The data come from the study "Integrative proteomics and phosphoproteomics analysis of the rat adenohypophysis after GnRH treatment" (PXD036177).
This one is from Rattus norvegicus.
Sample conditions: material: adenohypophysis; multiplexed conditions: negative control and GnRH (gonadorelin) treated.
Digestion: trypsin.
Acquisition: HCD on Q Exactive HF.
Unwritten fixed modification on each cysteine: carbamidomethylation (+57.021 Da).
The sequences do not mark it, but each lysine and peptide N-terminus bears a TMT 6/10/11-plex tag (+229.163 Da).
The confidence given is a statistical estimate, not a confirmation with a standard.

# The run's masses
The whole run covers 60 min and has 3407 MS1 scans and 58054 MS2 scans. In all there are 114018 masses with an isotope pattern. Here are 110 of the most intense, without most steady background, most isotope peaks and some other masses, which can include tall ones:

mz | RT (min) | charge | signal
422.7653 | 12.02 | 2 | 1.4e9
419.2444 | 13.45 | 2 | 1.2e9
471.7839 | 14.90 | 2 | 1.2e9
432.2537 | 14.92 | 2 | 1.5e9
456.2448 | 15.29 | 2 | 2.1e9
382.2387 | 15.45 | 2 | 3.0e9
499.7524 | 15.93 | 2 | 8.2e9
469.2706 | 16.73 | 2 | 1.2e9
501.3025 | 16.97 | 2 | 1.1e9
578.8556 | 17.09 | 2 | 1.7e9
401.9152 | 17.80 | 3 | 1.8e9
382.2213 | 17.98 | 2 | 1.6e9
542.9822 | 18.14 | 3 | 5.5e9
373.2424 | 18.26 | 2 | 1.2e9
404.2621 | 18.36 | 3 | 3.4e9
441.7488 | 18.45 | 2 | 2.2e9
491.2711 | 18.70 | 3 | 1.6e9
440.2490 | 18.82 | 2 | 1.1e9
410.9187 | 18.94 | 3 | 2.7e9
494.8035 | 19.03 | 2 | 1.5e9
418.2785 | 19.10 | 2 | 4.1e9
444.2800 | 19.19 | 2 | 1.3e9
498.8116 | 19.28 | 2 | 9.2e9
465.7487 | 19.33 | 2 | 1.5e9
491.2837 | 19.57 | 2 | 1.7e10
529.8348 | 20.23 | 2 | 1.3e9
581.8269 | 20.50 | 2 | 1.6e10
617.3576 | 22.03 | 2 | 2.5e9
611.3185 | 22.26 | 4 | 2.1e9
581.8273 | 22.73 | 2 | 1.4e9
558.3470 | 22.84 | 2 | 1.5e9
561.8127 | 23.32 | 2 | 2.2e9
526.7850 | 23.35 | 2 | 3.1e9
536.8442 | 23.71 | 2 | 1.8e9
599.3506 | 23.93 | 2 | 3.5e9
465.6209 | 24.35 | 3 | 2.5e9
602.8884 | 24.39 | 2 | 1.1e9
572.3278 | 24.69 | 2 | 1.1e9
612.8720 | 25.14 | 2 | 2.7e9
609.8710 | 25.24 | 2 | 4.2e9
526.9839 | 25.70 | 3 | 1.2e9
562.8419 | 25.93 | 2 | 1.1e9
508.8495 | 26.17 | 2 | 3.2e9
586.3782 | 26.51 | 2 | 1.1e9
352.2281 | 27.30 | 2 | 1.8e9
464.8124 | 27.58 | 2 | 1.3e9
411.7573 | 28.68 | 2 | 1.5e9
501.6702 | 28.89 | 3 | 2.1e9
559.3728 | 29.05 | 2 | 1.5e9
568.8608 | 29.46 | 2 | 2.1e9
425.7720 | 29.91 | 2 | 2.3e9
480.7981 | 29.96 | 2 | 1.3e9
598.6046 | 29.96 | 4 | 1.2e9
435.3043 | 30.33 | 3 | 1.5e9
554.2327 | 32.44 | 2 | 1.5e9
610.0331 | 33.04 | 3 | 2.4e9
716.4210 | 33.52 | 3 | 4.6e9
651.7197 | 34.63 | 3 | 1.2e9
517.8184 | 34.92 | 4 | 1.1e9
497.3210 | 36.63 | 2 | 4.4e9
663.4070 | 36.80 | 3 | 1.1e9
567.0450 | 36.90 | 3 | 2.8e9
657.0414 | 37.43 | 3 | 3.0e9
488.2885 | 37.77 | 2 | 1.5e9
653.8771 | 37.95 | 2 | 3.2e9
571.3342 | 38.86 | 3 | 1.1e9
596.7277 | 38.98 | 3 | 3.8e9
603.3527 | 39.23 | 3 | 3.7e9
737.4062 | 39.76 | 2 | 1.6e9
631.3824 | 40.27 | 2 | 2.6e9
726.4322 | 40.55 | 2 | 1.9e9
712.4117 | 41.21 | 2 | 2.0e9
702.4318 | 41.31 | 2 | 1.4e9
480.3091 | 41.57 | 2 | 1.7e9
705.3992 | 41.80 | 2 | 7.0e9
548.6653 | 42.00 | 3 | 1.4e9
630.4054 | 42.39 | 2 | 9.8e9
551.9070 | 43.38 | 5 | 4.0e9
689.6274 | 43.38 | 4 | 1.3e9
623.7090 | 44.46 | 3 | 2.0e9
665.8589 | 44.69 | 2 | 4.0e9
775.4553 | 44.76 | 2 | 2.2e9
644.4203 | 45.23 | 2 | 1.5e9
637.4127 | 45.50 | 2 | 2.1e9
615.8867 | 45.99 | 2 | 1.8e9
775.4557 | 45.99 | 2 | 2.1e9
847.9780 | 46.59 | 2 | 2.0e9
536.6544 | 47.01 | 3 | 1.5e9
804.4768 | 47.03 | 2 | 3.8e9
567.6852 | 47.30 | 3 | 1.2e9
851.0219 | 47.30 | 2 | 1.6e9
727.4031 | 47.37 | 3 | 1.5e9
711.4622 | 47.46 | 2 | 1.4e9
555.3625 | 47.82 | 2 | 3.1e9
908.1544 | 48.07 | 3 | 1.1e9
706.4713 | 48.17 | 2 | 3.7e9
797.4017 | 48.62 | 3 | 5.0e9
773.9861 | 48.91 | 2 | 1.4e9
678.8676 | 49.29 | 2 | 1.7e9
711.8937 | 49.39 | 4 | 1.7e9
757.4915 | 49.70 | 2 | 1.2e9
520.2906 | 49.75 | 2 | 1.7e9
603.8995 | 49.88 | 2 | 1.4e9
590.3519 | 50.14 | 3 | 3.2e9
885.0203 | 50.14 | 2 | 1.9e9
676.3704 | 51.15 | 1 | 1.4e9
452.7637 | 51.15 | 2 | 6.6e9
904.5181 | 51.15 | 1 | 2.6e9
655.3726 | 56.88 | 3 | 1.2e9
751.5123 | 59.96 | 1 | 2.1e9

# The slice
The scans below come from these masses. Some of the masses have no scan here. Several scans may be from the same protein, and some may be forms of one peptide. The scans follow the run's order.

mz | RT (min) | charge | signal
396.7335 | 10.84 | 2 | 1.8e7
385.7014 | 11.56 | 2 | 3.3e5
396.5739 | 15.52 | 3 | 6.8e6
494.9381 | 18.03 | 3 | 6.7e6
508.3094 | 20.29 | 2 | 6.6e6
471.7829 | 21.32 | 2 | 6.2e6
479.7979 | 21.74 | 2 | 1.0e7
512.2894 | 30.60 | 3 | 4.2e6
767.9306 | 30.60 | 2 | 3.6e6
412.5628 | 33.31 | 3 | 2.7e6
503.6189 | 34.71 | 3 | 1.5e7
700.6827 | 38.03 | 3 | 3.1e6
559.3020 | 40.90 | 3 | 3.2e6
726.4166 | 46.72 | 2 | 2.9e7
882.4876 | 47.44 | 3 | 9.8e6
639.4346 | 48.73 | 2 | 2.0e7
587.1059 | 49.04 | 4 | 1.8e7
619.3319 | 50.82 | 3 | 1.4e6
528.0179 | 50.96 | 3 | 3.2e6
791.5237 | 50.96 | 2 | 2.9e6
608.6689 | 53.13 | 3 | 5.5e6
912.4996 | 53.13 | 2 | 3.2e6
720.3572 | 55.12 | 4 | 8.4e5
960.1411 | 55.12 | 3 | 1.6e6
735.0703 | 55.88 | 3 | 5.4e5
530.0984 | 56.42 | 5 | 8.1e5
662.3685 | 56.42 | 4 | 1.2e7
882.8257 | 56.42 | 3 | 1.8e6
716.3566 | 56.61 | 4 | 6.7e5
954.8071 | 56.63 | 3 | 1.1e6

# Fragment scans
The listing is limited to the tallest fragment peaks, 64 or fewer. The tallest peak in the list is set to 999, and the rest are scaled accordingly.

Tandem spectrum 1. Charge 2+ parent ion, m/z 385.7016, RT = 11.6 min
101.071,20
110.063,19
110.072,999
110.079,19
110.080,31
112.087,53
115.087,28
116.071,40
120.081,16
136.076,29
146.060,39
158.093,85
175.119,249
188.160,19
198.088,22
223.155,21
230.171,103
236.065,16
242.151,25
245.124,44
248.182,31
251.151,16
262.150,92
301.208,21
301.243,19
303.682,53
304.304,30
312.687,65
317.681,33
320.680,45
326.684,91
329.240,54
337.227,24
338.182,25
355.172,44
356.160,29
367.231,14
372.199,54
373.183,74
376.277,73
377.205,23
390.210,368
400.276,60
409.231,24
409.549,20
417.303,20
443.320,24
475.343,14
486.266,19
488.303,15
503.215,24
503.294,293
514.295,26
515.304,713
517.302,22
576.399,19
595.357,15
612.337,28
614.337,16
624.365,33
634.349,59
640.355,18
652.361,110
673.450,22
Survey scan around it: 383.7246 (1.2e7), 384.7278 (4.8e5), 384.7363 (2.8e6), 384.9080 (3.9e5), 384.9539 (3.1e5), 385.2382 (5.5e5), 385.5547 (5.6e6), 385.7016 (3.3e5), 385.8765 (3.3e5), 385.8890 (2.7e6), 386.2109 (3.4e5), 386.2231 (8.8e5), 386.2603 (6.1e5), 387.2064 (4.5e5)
Peptide: no peptide assigned
Seems to contain ions of: VADHIQSR (3+), giving 175.119 y1, 262.150 y2, 390.210 y3, 400.276 b2, 503.294 y4, 515.304 b3, 640.355 y5, 652.361 b4

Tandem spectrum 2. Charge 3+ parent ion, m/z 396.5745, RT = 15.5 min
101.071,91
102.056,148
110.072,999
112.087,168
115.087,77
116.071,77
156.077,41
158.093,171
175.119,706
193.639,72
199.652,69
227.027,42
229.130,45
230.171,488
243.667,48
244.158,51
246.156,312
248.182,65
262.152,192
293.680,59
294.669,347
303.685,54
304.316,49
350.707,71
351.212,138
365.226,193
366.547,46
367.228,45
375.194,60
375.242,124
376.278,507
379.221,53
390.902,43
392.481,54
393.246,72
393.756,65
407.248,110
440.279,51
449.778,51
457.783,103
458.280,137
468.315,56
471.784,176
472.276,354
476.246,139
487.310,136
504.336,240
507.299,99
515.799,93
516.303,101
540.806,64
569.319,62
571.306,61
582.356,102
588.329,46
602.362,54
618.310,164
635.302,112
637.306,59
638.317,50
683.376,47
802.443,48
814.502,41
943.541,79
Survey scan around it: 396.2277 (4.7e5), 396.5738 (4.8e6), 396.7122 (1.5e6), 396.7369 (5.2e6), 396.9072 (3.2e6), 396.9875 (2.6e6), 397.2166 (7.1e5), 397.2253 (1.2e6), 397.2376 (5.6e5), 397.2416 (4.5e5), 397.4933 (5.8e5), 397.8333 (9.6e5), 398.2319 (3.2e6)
Peptide: RAENLISR
Probability: 85%
Other candidates: RVNLTEAR, 10%
Source protein: Diacylglycerol kinase (Dgkk, F1LZW2)
Matched peaks, assuming the first: 102.056 imm E, 112.087 imm R-NH3, 158.093 y1-NH3, 175.119 y1, 193.639 b1++, 230.171 intact tag, 262.152 y2, 293.680 b3++, 350.707 b4++, 375.242 y3, 390.902 p-NH3+++, 407.248 b5++, 440.279 b2-NH3, 507.299 b7++, 569.319 b3-NH3, 602.362 y5, 683.376 b4-NH3, 802.443 y7

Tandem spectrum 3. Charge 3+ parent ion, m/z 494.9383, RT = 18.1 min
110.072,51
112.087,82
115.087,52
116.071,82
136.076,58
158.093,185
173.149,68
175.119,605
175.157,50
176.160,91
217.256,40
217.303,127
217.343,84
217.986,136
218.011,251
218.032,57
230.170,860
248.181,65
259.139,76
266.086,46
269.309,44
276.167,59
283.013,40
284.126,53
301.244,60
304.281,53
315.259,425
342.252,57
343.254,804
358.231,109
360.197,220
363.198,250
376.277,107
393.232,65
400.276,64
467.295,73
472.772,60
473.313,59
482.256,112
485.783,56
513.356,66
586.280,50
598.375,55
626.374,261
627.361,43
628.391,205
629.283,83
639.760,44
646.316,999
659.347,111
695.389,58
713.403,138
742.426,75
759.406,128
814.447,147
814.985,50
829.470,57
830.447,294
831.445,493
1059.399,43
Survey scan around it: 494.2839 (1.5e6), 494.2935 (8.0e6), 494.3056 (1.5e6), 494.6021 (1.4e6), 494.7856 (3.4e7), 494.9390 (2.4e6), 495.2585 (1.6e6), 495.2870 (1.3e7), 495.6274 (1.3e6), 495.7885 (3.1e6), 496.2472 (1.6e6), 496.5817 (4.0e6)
Peptide: no confident match
Seems to contain ions of: LPGESTR (2+), giving 175.119 y1, 276.167 y2, 363.198 y3, 626.374 b4, 646.316 y6, 713.403 b5, 814.447 b6

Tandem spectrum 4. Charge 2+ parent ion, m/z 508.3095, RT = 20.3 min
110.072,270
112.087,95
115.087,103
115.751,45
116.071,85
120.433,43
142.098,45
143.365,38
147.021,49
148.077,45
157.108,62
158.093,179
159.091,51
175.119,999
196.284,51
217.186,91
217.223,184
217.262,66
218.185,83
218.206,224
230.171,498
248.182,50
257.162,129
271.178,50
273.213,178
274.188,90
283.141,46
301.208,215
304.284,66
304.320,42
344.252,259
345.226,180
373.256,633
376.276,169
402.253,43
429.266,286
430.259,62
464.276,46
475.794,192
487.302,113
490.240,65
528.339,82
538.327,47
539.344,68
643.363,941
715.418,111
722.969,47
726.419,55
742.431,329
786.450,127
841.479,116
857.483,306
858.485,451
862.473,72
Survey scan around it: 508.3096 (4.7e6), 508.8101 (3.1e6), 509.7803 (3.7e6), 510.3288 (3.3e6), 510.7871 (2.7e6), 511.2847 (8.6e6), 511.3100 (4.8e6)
Peptide: AGAVDVVR
Probability: 98%
Source protein: Membrane-associated phosphatidylinositol transfer protein 1 (Pitpnm1, Q5U2N3)
Matched peaks: 112.087 imm R-NH3, 157.108 y1-H2O, 158.093 y1-NH3, 175.119 y1, 230.171 intact tag, 257.162 y2-NH3, 273.213 a1, 274.188 y2, 301.208 b1, 373.256 y3, 429.266 b3, 528.339 b4, 643.363 b5, 715.418 y7, 742.431 b6

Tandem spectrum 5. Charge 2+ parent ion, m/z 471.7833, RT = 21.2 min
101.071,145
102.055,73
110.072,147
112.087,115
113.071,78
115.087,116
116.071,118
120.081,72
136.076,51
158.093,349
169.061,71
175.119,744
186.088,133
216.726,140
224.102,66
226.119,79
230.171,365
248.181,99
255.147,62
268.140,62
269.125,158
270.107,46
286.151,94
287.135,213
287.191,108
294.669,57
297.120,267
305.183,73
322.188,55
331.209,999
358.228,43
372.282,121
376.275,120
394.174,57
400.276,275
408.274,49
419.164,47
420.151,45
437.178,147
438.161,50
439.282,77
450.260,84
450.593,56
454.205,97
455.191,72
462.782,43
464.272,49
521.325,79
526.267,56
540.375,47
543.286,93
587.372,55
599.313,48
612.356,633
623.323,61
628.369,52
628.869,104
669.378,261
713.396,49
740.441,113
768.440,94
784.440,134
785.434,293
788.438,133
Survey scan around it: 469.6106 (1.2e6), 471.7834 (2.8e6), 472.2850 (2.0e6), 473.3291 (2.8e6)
Peptide: GLPDGVR
Probability: 85%
Source protein: Protein phosphatase 6, regulatory subunit 3 (Ppp6r3, A0ABK0LZ23)
Matched peaks: 112.087 imm R-NH3, 158.093 y1-NH3, 175.119 y1, 230.171 intact tag, 270.107 int(PDG), 287.191 b1, 331.209 y3, 372.282 a2, 400.276 b2, 462.782 p-H2O++, 526.267 y5-NH3, 543.286 y5, 612.356 b4, 669.378 b5, 768.440 b6

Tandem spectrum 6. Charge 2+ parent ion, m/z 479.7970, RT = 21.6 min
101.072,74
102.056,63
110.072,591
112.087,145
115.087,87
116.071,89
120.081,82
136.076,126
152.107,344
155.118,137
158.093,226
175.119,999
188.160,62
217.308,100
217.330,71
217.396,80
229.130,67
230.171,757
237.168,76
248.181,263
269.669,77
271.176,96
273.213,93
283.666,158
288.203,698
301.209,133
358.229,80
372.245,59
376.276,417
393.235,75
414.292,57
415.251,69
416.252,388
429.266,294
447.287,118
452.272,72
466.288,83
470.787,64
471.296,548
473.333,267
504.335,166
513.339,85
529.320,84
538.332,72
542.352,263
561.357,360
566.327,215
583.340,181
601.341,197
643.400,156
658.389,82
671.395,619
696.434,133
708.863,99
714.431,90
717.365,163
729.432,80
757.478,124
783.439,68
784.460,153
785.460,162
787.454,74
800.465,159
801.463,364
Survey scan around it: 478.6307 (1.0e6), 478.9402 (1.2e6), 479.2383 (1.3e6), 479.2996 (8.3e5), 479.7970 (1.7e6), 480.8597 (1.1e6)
Peptide: AAVAELR
Probability: 70%
Source protein: Threonylcarbamoyl-AMP synthase (Yrdc, Q499R4) (or a close relative), if the peptide is right
Matched peaks: 102.056 imm E, 112.087 imm R-NH3, 158.093 y1-NH3, 175.119 y1, 230.171 intact tag, 271.176 y2-NH3, 273.213 a1, 288.203 y2, 301.209 b1, 372.245 b2, 542.352 b4, 643.400 a5, 658.389 y6, 671.395 b5

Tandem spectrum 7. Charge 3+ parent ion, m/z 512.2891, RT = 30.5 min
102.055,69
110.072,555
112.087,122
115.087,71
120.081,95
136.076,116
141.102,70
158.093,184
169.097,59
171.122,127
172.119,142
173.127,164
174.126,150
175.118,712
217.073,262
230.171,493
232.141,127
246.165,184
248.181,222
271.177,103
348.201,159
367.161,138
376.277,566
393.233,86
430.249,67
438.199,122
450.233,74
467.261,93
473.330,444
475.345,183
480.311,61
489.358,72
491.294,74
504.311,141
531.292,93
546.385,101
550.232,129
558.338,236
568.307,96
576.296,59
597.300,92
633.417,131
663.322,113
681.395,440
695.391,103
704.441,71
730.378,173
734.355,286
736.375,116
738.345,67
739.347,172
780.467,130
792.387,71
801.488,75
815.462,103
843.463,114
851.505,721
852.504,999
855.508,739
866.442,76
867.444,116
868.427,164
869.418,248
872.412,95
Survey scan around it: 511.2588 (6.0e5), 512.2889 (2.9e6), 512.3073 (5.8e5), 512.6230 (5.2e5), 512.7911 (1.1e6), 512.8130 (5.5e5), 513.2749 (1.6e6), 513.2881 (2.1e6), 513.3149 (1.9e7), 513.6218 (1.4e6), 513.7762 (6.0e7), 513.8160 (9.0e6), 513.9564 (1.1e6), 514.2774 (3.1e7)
Peptide: CCLAPASAVK
Probability: 99%
Source protein: Threonine synthase-like 2 (Thnsl2, Q5M7T9)
Matched peaks: 230.171 intact tag, 376.277 y1, 475.345 y2, 546.385 y3, 550.232 b2, 633.417 y4, 663.322 b3, 704.441 y5, 734.355 b4, 801.488 y6, 855.508 y7-NH3

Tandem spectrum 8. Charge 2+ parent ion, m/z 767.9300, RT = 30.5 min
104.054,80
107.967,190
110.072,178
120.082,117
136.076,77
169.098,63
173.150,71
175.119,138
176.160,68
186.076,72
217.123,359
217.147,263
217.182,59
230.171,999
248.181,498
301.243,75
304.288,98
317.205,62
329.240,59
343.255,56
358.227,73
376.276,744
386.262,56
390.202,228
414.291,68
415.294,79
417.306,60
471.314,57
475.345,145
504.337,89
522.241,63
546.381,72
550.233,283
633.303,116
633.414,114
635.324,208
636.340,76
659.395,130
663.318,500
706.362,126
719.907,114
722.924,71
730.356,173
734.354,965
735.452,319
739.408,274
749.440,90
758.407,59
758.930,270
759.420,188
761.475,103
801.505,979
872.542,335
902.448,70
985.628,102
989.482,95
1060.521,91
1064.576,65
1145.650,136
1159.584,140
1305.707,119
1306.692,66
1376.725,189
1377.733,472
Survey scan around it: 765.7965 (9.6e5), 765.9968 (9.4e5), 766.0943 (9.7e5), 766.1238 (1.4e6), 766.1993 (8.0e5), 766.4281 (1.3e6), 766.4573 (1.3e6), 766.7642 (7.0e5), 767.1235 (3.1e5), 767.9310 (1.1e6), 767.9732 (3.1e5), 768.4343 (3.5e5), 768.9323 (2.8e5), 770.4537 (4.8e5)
Same neutral mass as scan 7, in a different charge state and at about the same time. Recurring here: scan 7's b2, b3, b4, y1, y2, y3, y4 and y6.
Peptide: CCLAPASAVK
Probability: 99%
Source protein: Threonine synthase-like 2 (Thnsl2, Q5M7T9)
Matched peaks: 169.098 int(AP), 230.171 intact tag, 376.276 y1, 390.202 b1, 475.345 y2, 522.241 a2, 546.381 y3, 550.233 b2, 633.414 y4, 635.324 a3, 663.318 b3, 706.362 a4, 734.354 b4, 758.930 p-H2O++, 759.420 p-NH3++, 801.505 y6, 872.542 y7, 902.448 b6, 985.628 y8, 989.482 b7, 1060.521 b8, 1145.650 y9, 1159.584 b9

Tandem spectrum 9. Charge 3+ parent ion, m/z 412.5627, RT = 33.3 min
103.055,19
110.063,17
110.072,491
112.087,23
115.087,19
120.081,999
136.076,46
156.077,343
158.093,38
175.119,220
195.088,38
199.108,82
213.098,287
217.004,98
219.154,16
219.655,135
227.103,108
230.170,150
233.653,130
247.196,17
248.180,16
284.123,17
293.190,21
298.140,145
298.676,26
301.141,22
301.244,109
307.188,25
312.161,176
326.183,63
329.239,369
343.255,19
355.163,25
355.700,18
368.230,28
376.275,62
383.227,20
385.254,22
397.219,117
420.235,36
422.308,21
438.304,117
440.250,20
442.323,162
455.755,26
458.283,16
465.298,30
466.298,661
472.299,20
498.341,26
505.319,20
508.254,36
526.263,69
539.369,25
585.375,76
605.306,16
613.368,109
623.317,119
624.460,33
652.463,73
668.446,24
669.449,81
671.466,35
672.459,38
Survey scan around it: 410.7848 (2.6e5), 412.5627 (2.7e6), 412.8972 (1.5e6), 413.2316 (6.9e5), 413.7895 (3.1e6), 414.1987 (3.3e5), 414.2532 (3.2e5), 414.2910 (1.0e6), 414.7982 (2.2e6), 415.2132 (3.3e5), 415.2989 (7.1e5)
Peptide: VHFPEALGH
Probability: 99%
Source protein: Membrane-associated phosphatidylinositol transfer protein 1 (Pitpnm1, Q5U2N3)
Matched peaks: 110.072 imm H, 120.081 imm F, 156.077 y1, 195.088 y2-H2O, 199.108 int(PE-CO), 213.098 y2, 227.103 int(PE), 230.170 intact tag, 233.653 b2++, 298.140 int(PEA), 301.244 a1, 307.188 b3++, 312.161 y6++, 326.183 y3, 329.239 b1, 397.219 y4, 420.235 b5++, 438.304 a2, 455.755 b6++, 466.298 b2, 508.254 y5-H2O, 526.263 y5, 585.375 a3, 605.306 y6-H2O, 613.368 b3, 623.317 y6

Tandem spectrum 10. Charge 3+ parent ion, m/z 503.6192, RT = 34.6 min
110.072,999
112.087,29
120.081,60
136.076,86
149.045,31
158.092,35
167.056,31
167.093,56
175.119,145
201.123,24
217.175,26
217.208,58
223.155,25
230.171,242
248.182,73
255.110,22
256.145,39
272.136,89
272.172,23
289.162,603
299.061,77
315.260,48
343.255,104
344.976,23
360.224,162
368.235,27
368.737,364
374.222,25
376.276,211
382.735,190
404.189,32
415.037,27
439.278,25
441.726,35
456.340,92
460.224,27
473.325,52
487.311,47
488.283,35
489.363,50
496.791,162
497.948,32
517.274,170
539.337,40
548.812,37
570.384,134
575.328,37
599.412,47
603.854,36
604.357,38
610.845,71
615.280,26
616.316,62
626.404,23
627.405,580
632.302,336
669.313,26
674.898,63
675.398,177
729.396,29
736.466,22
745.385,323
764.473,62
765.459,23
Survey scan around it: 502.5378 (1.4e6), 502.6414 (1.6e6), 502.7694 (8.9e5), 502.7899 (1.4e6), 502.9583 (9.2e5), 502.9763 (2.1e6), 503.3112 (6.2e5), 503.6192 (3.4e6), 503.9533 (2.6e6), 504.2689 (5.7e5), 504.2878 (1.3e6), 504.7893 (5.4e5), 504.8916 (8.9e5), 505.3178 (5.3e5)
Peptide: IINGHLDLDNR
Probability: 99%
Source protein: E3 UFM1-protein ligase 1 (Ufl1, B2GV24)
Matched peaks: 110.072 imm H, 112.087 imm R-NH3, 158.092 y1-NH3, 175.119 y1, 230.171 intact tag, 272.136 y2-NH3, 289.162 y2, 315.260 a1, 343.255 b1, 374.222 b5-NH3++, 382.735 b5++, 404.189 y3, 439.278 b6++, 441.726 y7++, 456.340 b2, 496.791 b7++, 497.948 p-NH3+++, 517.274 y4, 570.384 b3, 599.412 a4, 610.845 b9++, 615.280 y5-NH3, 627.405 b4, 632.302 y5, 745.385 y6

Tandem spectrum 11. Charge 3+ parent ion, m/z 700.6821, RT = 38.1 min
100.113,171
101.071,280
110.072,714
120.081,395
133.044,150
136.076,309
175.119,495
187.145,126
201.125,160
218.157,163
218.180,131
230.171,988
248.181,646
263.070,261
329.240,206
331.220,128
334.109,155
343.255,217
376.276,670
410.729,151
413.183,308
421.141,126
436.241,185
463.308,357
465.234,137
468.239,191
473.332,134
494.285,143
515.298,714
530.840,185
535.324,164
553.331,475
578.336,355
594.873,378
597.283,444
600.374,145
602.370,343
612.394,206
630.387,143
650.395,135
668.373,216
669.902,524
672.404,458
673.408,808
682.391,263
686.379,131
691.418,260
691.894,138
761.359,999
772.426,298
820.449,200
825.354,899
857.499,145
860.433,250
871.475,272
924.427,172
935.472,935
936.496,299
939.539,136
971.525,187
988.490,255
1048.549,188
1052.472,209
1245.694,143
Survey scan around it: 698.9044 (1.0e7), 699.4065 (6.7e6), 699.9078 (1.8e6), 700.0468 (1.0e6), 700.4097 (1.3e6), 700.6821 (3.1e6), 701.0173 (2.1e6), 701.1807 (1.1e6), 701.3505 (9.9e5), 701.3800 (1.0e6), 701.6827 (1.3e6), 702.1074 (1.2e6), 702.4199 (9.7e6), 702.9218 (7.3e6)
Peptide: TLASAM(ox)DIQVPYNM(ox)ER
Probability: 99%
Source protein: Threonine synthase-like 2 (Thnsl2, Q5M7T9)
Matched peaks: 101.071 imm Q, 136.076 imm Y, 175.119 y1, 230.171 intact tag, 331.220 b1, 334.109 int(AM(ox)D), 413.183 y6++, 421.141 int(SAM(ox)D), 602.370 b4, 673.408 b5, 761.359 y6-CH4SO, 820.449 b6, 825.354 y6, 860.433 y7-CH4SO, 871.475 b7-CH4SO, 924.427 y7, 935.472 b7, 988.490 y8-CH4SO, 1048.549 b8, 1052.472 y8

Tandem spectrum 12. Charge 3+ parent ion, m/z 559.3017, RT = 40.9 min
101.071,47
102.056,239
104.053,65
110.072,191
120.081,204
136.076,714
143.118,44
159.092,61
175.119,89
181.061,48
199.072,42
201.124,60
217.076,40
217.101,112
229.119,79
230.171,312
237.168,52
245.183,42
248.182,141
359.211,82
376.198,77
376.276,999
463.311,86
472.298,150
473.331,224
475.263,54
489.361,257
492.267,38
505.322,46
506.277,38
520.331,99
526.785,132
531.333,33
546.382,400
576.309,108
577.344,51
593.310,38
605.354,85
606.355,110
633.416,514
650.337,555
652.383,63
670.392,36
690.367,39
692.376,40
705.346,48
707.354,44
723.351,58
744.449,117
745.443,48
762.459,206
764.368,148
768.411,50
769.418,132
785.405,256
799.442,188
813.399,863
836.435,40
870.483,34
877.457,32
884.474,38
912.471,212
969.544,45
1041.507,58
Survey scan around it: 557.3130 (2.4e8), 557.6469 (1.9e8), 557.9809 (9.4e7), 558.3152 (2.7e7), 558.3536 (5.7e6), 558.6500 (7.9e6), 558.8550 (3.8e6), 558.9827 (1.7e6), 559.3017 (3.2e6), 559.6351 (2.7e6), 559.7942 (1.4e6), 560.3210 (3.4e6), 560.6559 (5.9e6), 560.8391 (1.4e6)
Peptide: EIPTELGMTVSNR
Probability: 99%
Source protein: BRCA1-A complex subunit RAP80 (Uimc1, Q5PQK4)
Matched peaks: 102.056 imm E, 104.053 imm M, 175.119 y1, 230.171 intact tag, 359.211 b1, 376.198 y3, 472.298 b2, 475.263 y4, 576.309 y5, 650.337 y12-H2O++, 652.383 b4-H2O, 670.392 b4, 707.354 y6, 764.368 y7, 799.442 b5, 877.457 y8, 969.544 b7
Another precursor seems to contribute: EFSGYVESGLK (3+), giving 376.276 y1, 489.361 y2, 546.382 y3, 593.310 b3, 633.416 y4, 762.459 y5, 813.399 b5, 912.471 b6, 1041.507 b7

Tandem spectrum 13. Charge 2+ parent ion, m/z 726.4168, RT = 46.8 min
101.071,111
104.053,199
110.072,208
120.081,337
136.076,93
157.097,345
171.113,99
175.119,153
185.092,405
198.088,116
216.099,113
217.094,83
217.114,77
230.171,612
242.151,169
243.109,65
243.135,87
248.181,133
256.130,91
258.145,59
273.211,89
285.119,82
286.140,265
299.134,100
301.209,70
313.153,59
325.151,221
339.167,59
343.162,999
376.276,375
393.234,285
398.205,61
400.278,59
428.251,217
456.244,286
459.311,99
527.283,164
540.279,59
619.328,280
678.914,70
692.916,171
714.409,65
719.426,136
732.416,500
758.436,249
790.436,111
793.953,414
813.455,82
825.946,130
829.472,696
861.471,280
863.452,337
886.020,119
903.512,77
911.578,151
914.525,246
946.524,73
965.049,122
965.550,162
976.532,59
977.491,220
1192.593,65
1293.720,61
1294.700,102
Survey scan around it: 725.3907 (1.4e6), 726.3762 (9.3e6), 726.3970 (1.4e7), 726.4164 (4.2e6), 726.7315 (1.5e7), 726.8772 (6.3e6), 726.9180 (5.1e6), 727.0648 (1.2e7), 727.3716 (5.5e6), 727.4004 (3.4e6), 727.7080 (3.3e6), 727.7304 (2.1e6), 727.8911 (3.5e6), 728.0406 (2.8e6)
Peptide: AVFADVAFVQR
Probability: 45%
Source protein: Threonine synthase-like 2 (Thnsl2, Q5M7T9), if the peptide is right
Matched peaks: 101.071 imm Q, 120.081 imm F, 175.119 y1, 230.171 intact tag, 273.211 a1, 301.209 b1, 400.278 b2, 719.426 y6, 903.512 b7

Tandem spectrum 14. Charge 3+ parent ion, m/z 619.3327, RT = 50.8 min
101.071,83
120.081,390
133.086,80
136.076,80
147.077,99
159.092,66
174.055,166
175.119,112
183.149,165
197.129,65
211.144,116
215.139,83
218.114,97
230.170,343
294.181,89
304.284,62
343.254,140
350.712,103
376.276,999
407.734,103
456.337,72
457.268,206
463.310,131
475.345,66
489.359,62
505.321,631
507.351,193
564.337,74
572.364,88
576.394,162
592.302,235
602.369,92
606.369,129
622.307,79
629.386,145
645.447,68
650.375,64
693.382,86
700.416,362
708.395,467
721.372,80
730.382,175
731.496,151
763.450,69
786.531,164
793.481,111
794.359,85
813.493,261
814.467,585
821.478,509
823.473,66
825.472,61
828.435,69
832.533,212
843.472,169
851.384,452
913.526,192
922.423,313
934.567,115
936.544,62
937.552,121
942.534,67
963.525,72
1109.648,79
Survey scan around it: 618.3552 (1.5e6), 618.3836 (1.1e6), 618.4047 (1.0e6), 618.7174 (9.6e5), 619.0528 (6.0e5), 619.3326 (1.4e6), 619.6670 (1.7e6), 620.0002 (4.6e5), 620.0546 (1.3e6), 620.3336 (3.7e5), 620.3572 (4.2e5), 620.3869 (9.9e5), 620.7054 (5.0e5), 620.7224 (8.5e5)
Peptide: IFW(diox)LLAGSDSQTTR
Probability: 90%
Source protein: Threonine synthase-like 2 (Thnsl2, Q5M7T9)
Matched peaks: 101.071 imm Q, 120.081 imm F, 159.092 imm W, 175.119 y1, 230.170 intact tag, 343.254 b1, 592.302 y5, 708.395 b3, 793.481 a4, 794.359 y7, 821.478 b4, 851.384 y8, 922.423 y9, 934.567 b5

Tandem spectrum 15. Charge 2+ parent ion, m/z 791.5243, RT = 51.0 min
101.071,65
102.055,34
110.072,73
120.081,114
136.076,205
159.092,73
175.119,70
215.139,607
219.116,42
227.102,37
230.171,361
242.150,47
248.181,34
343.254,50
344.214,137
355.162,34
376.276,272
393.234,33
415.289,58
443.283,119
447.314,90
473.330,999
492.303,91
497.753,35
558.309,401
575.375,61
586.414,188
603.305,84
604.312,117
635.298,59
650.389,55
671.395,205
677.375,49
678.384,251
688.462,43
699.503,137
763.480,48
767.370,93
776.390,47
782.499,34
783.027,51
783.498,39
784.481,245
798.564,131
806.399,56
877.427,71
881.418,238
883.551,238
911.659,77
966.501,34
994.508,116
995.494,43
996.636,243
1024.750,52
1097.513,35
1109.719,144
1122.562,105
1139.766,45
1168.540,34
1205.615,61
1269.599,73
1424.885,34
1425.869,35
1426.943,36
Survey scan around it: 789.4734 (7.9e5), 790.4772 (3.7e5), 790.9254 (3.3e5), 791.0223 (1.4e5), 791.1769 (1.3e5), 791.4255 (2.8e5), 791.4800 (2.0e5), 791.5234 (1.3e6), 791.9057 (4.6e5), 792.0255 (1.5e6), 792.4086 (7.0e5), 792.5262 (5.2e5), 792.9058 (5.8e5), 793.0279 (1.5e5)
Peptide: NVDIIVLLPK
Probability: 99%
Source protein: Threonine synthase-like 2 (Thnsl2, Q5M7T9)
Matched peaks: 230.171 intact tag, 344.214 b1, 376.276 y1, 415.289 a2, 443.283 b2, 473.330 y2, 558.309 b3, 586.414 y3, 671.395 b4, 699.503 y4, 784.481 b5, 798.564 y5, 883.551 b6, 911.659 y6, 996.636 b7, 1024.750 y7, 1109.719 b8, 1139.766 y8

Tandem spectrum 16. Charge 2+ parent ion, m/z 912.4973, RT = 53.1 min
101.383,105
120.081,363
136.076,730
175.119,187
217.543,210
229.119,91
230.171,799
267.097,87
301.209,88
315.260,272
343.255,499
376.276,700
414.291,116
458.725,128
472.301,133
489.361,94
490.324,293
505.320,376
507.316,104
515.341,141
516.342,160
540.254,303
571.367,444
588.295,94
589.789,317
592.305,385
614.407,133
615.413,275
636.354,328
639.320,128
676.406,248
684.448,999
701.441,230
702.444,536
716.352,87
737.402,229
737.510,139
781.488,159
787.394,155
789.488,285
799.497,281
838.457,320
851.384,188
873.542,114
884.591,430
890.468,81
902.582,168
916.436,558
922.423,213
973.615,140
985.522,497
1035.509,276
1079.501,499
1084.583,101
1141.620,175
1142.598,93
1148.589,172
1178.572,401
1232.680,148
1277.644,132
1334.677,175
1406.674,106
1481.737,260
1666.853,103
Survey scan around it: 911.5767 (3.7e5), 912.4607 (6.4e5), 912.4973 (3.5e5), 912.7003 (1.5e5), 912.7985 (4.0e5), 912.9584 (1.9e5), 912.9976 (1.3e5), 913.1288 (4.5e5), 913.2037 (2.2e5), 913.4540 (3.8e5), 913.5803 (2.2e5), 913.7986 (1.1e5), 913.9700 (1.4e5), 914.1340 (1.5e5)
Compared with scan 14, the neutral mass is about 32.00 Da lighter. Recurring here: scan 14's b1, y1, y5, y8 and y9. Shifted by that mass: that scan's b3 to 676.406, b4 to 789.488, b5 to 902.582.
Peptide: IFWLLAGSDSQTTR
Probability: 99%
Source protein: Threonine synthase-like 2 (Thnsl2, Q5M7T9)
Matched peaks: 120.081 imm F, 175.119 y1, 230.171 intact tag, 315.260 a1, 343.255 b1, 490.324 b2, 592.305 y5, 676.406 b3, 789.488 b4, 851.384 y8, 902.582 b5, 922.423 y9, 973.615 b6, 1035.509 y10, 1148.589 y11, 1232.680 b9, 1334.677 y12, 1481.737 y13

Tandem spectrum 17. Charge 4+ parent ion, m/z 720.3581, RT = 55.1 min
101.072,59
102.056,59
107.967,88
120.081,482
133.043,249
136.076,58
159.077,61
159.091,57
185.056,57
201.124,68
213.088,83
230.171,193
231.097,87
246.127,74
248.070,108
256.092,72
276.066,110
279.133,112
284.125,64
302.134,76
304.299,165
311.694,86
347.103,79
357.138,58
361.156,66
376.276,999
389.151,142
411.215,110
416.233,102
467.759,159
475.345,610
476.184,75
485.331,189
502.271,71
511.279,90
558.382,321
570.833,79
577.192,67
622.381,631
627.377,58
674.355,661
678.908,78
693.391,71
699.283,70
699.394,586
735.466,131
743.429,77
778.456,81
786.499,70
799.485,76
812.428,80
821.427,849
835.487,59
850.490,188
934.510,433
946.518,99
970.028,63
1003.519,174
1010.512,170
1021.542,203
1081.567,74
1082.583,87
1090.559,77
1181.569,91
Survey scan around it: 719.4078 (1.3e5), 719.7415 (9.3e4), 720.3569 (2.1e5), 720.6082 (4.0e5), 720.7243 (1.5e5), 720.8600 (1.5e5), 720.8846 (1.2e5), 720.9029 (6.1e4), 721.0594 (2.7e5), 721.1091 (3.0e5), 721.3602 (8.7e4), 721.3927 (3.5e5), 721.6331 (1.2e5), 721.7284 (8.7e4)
Peptide: SIEDFLSCLDSATEACDIM(ox)VK
Probability: 99%
Source protein: E3 UFM1-protein ligase 1 (Ufl1, B2GV24)
Matched peaks: 102.056 imm E, 120.081 imm F, 133.043 imm C(cam), 159.077 int(SA), 201.124 int(LS), 213.088 int(TE-H2O), 230.171 intact tag, 231.097 int(TE), 248.070 int(SC), 276.066 int(CD), 284.125 int(ATE-H2O), 302.134 int(ATE), 311.694 y3++, 347.103 int(ACD), 361.156 int(LSC), 376.276 y1, 389.151 int(CLD), 475.345 y2, 476.184 int(SCLD), 558.382 y3-CH4SO, 622.381 y3, 674.355 b4, 735.466 y4, 821.427 b5, 850.490 y5, 934.510 b6, 946.518 y6-CH4SO, 1010.512 y6, 1021.542 b7, 1081.567 y7, 1181.569 b8

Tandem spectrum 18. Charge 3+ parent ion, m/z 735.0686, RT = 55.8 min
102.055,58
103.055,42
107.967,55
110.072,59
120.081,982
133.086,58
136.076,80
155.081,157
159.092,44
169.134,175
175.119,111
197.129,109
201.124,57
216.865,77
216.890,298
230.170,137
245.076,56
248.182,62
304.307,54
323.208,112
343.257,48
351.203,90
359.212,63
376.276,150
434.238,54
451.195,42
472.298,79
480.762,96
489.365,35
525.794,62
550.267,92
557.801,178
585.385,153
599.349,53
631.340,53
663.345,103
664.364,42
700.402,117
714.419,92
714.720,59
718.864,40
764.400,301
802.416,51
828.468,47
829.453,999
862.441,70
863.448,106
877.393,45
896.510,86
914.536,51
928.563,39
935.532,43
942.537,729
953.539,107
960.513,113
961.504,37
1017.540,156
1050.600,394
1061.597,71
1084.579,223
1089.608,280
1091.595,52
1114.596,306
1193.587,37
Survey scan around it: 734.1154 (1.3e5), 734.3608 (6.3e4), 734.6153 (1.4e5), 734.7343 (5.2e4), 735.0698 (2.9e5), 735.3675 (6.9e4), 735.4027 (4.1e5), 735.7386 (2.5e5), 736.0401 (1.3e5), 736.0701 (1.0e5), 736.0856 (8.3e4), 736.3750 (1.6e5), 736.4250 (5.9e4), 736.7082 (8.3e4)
Peptide: ELLEDLFPGPVTLVM(ox)ER
Probability: 99%
Source protein: Threonylcarbamoyl-AMP synthase (Yrdc, Q499R4)
Matched peaks: 102.055 imm E, 120.081 imm F, 155.081 int(PG), 169.134 int(PV-CO), 175.119 y1, 197.129 int(PV), 201.124 int(VT), 230.170 intact tag, 245.076 int(ED), 351.203 int(PGPV), 359.212 b1, 451.195 y3, 472.298 b2, 480.762 y8++, 550.267 y4, 557.801 y10++, 585.385 b3, 599.349 y5-CH4SO, 631.340 y11++, 663.345 y5, 700.402 y6-CH4SO, 714.419 b4, 764.400 y6, 829.453 b5, 914.536 a6, 942.537 b6, 953.539 y9-CH4SO, 960.513 y8, 1017.540 y9, 1050.600 y10-CH4SO, 1089.608 b7, 1114.596 y10

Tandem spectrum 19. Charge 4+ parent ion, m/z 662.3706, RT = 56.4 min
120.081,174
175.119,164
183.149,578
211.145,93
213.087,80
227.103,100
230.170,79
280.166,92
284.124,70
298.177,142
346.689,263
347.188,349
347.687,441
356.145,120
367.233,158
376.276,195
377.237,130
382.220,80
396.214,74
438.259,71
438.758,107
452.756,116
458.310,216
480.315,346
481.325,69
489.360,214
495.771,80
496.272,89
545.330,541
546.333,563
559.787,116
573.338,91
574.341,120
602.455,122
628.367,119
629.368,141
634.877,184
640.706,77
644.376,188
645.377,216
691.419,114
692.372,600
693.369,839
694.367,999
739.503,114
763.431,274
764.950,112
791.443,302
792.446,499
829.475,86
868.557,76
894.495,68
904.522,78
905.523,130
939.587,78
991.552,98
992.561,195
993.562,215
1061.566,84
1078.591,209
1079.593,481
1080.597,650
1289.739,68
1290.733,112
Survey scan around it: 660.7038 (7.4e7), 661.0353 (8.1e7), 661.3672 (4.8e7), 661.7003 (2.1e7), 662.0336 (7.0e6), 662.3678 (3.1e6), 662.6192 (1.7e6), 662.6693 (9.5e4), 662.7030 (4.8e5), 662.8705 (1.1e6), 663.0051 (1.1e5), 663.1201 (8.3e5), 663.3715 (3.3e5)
Peptide: HIPDAPEEFISELAEHLIK
Probability: 99%
Source protein: E3 UFM1-protein ligase 1 (Ufl1, B2GV24)
Matched peaks: 120.081 imm F, 230.170 intact tag, 367.233 b1, 376.276 y1, 382.220 b5++, 480.315 b2, 489.360 y2, 559.787 b8++, 602.455 y3, 634.877 y9++, 691.419 y10++, 739.503 y4, 763.431 b5, 764.950 y11++, 829.475 y12++, 868.557 y5, 939.587 y6

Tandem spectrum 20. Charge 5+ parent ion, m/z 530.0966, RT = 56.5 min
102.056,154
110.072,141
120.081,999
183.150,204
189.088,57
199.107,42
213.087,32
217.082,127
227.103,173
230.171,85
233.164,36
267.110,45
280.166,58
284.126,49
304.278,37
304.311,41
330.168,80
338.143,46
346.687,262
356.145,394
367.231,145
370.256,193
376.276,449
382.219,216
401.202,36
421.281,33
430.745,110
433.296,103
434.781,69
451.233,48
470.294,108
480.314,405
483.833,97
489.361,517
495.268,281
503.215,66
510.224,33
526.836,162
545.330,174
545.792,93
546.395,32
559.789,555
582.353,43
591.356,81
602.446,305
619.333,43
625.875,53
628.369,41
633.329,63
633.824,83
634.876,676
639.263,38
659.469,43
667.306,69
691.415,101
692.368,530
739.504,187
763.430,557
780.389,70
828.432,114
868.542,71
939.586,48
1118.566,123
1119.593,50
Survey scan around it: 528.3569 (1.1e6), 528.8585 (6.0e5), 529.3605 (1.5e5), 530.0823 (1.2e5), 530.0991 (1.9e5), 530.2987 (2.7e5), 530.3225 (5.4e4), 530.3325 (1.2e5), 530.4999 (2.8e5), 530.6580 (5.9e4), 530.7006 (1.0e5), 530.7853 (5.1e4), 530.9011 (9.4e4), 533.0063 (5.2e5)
The same neutral mass as scan 19, in a different charge state and at about the same time. The peaks in common include scan 19's y1, y2, y3, y4, y5, y6, y9++ and y10++.
Peptide: HIPDAPEEFISELAEHLIK
Probability: 99%
Source protein: E3 UFM1-protein ligase 1 (Ufl1, B2GV24)
Matched peaks: 102.056 imm E, 110.072 imm H, 120.081 imm F, 189.088 int(SE-CO), 199.107 int(PE-CO), 213.087 int(PD), 217.082 int(SE), 227.103 int(PE), 230.171 intact tag, 267.110 int(EH), 284.126 int(PDA), 330.168 int(ISE), 356.145 int(PEE), 367.231 b1, 370.256 y4++, 376.276 y1, 382.219 b5++, 401.202 int(SELA), 430.745 b6++, 434.781 y5++, 451.233 int(LAEH), 470.294 y6++, 480.314 b2, 489.361 y2, 495.268 b7++, 503.215 int(PEEF), 510.224 int(PDAPE), 526.836 y7++, 559.789 b8++, 582.353 y8-H2O++, 591.356 y8++, 602.446 y3, 625.875 y9-H2O++, 633.329 b9++, 634.876 y9++, 639.263 int(PDAPEE), 691.415 y10++, 739.504 y4, 763.430 b5, 868.542 y5, 939.586 y6, 1118.566 b8

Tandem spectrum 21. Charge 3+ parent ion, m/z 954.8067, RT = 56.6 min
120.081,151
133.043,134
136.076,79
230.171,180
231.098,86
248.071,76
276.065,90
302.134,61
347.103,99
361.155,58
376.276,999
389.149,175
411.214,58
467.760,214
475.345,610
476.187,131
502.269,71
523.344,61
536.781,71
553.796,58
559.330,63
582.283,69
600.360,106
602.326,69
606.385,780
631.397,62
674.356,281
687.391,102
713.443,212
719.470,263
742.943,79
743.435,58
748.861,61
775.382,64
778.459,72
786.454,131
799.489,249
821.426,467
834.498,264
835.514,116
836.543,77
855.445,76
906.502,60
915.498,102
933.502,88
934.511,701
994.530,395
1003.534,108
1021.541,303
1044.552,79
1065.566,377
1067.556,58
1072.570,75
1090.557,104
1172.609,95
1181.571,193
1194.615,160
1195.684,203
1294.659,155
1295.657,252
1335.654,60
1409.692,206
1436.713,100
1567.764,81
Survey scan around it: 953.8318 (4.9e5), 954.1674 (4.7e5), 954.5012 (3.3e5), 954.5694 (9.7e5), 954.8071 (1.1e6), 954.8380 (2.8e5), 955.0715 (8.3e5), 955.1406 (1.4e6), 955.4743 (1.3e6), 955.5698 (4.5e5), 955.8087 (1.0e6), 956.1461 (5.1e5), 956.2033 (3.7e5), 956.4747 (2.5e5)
Compared with scan 17, this peptide measures about 16.01 Da lighter. The peaks in common include scan 17's b4, b5, b6, b7, b8, y1 and y2. Moved by the same mass: that scan's y3 to 606.385, y4 to 719.470, y5 to 834.498, y7 to 1065.566.
Peptide: SIEDFLSCLDSATEACDIMVK
Probability: 99%
Source protein: E3 UFM1-protein ligase 1 (Ufl1, B2GV24)
Matched peaks: 120.081 imm F, 133.043 imm C(cam), 230.171 intact tag, 231.098 int(TE), 248.071 int(SC), 276.065 int(CD), 302.134 int(ATE), 347.103 int(ACD), 361.155 int(LSC), 376.276 y1, 389.149 int(CLD), 475.345 y2, 559.330 b3, 606.385 y3, 674.356 b4, 719.470 y4, 821.426 b5, 834.498 y5, 934.511 b6, 994.530 y6, 1003.534 b7-H2O, 1021.541 b7, 1065.566 y7, 1181.571 b8, 1194.615 y8, 1294.659 b9, 1295.657 y9, 1409.692 b10, 1567.764 b12

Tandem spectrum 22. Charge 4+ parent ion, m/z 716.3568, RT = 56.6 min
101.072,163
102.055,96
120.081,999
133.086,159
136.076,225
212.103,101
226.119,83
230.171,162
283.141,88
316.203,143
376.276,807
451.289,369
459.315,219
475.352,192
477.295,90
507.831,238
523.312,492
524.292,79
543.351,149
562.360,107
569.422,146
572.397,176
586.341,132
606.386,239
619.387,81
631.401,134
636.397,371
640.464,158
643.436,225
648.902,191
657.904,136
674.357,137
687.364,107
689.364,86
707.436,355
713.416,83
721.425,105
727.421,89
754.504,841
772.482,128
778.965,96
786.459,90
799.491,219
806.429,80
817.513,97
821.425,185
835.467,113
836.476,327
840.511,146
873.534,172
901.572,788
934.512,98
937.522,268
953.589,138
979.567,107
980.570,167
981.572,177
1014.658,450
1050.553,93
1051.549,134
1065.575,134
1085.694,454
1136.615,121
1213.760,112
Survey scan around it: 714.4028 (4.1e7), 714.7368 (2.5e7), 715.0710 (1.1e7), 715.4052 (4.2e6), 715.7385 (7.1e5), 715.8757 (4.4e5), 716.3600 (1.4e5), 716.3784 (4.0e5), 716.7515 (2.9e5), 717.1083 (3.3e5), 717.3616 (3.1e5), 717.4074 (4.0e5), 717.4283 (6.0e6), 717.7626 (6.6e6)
Same neutral mass as scan 21, at another charge and at about the same time. Shared peaks include that scan's b4, b5, b6, y1, y3 and y7.
Peptide: SIEDFLSCLDSATEACDIMVK
Probability: 90%
Source protein: E3 UFM1-protein ligase 1 (Ufl1, B2GV24)
Matched peaks: 102.055 imm E, 120.081 imm F, 230.171 intact tag, 376.276 y1, 606.386 y3, 674.357 b4, 821.425 b5, 934.512 b6, 1065.575 y7

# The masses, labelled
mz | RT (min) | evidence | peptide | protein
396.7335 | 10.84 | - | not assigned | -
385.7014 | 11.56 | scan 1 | not assigned | -
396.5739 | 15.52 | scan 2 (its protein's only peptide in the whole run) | RAENLISR | Dgkk (rests on one peptide)
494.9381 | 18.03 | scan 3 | not assigned | -
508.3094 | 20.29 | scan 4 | AGAVDVVR | Pitpnm1
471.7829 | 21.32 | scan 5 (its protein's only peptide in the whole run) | GLPDGVR | Ppp6r3 (rests on one peptide)
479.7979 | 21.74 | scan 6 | AAVAELR (uncertain) | Yrdc (or a close relative), if the peptide is right
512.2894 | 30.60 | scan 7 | CCLAPASAVK | Thnsl2
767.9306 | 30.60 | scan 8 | CCLAPASAVK | Thnsl2
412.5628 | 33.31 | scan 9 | VHFPEALGH | Pitpnm1
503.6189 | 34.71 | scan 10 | IINGHLDLDNR | Ufl1
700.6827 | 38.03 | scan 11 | TLASAM(ox)DIQVPYNM(ox)ER | Thnsl2
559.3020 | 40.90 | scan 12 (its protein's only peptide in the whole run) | EIPTELGMTVSNR | Uimc1 (rests on one peptide)
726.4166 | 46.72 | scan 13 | AVFADVAFVQR (only a guess) | Thnsl2, if the peptide is right
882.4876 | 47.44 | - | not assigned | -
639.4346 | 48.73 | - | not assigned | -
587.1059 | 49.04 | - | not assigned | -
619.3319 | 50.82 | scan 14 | IFW(diox)LLAGSDSQTTR | Thnsl2
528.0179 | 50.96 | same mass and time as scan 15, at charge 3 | NVDIIVLLPK | Thnsl2
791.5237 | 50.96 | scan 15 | NVDIIVLLPK | Thnsl2
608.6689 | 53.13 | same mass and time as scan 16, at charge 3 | IFWLLAGSDSQTTR | Thnsl2
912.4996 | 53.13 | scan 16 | IFWLLAGSDSQTTR | Thnsl2
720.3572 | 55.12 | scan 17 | SIEDFLSCLDSATEACDIM(ox)VK | Ufl1
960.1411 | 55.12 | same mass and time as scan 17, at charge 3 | SIEDFLSCLDSATEACDIM(ox)VK | Ufl1
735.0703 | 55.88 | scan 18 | ELLEDLFPGPVTLVM(ox)ER | Yrdc
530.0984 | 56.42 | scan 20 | HIPDAPEEFISELAEHLIK | Ufl1
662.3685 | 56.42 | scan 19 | HIPDAPEEFISELAEHLIK | Ufl1
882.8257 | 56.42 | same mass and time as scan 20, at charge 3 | HIPDAPEEFISELAEHLIK | Ufl1
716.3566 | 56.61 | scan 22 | SIEDFLSCLDSATEACDIMVK | Ufl1
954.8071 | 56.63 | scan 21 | SIEDFLSCLDSATEACDIMVK | Ufl1

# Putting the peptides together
- Scans 4 and 9: 2 peptides of Membrane-associated phosphatidylinositol transfer protein 1 (Pitpnm1, Q5U2N3). These scans cover residues 466-474 and 1044-1051 of its 1242 residues.
- Scans 7, 8, 11, 14, 15 and 16: 4 peptides of Threonine synthase-like 2 (Thnsl2, Q5M7T9). These scans cover residues 158-167, 309-338 and 415-424 of its 485 residues. Scan 13 may belong here too.
- Scans 10, 17, 19, 20, 21 and 22: 3 peptides of E3 UFM1-protein ligase 1 (Ufl1, B2GV24). These scans cover residues 164-174, 489-507 and 633-653 of its 793 residues.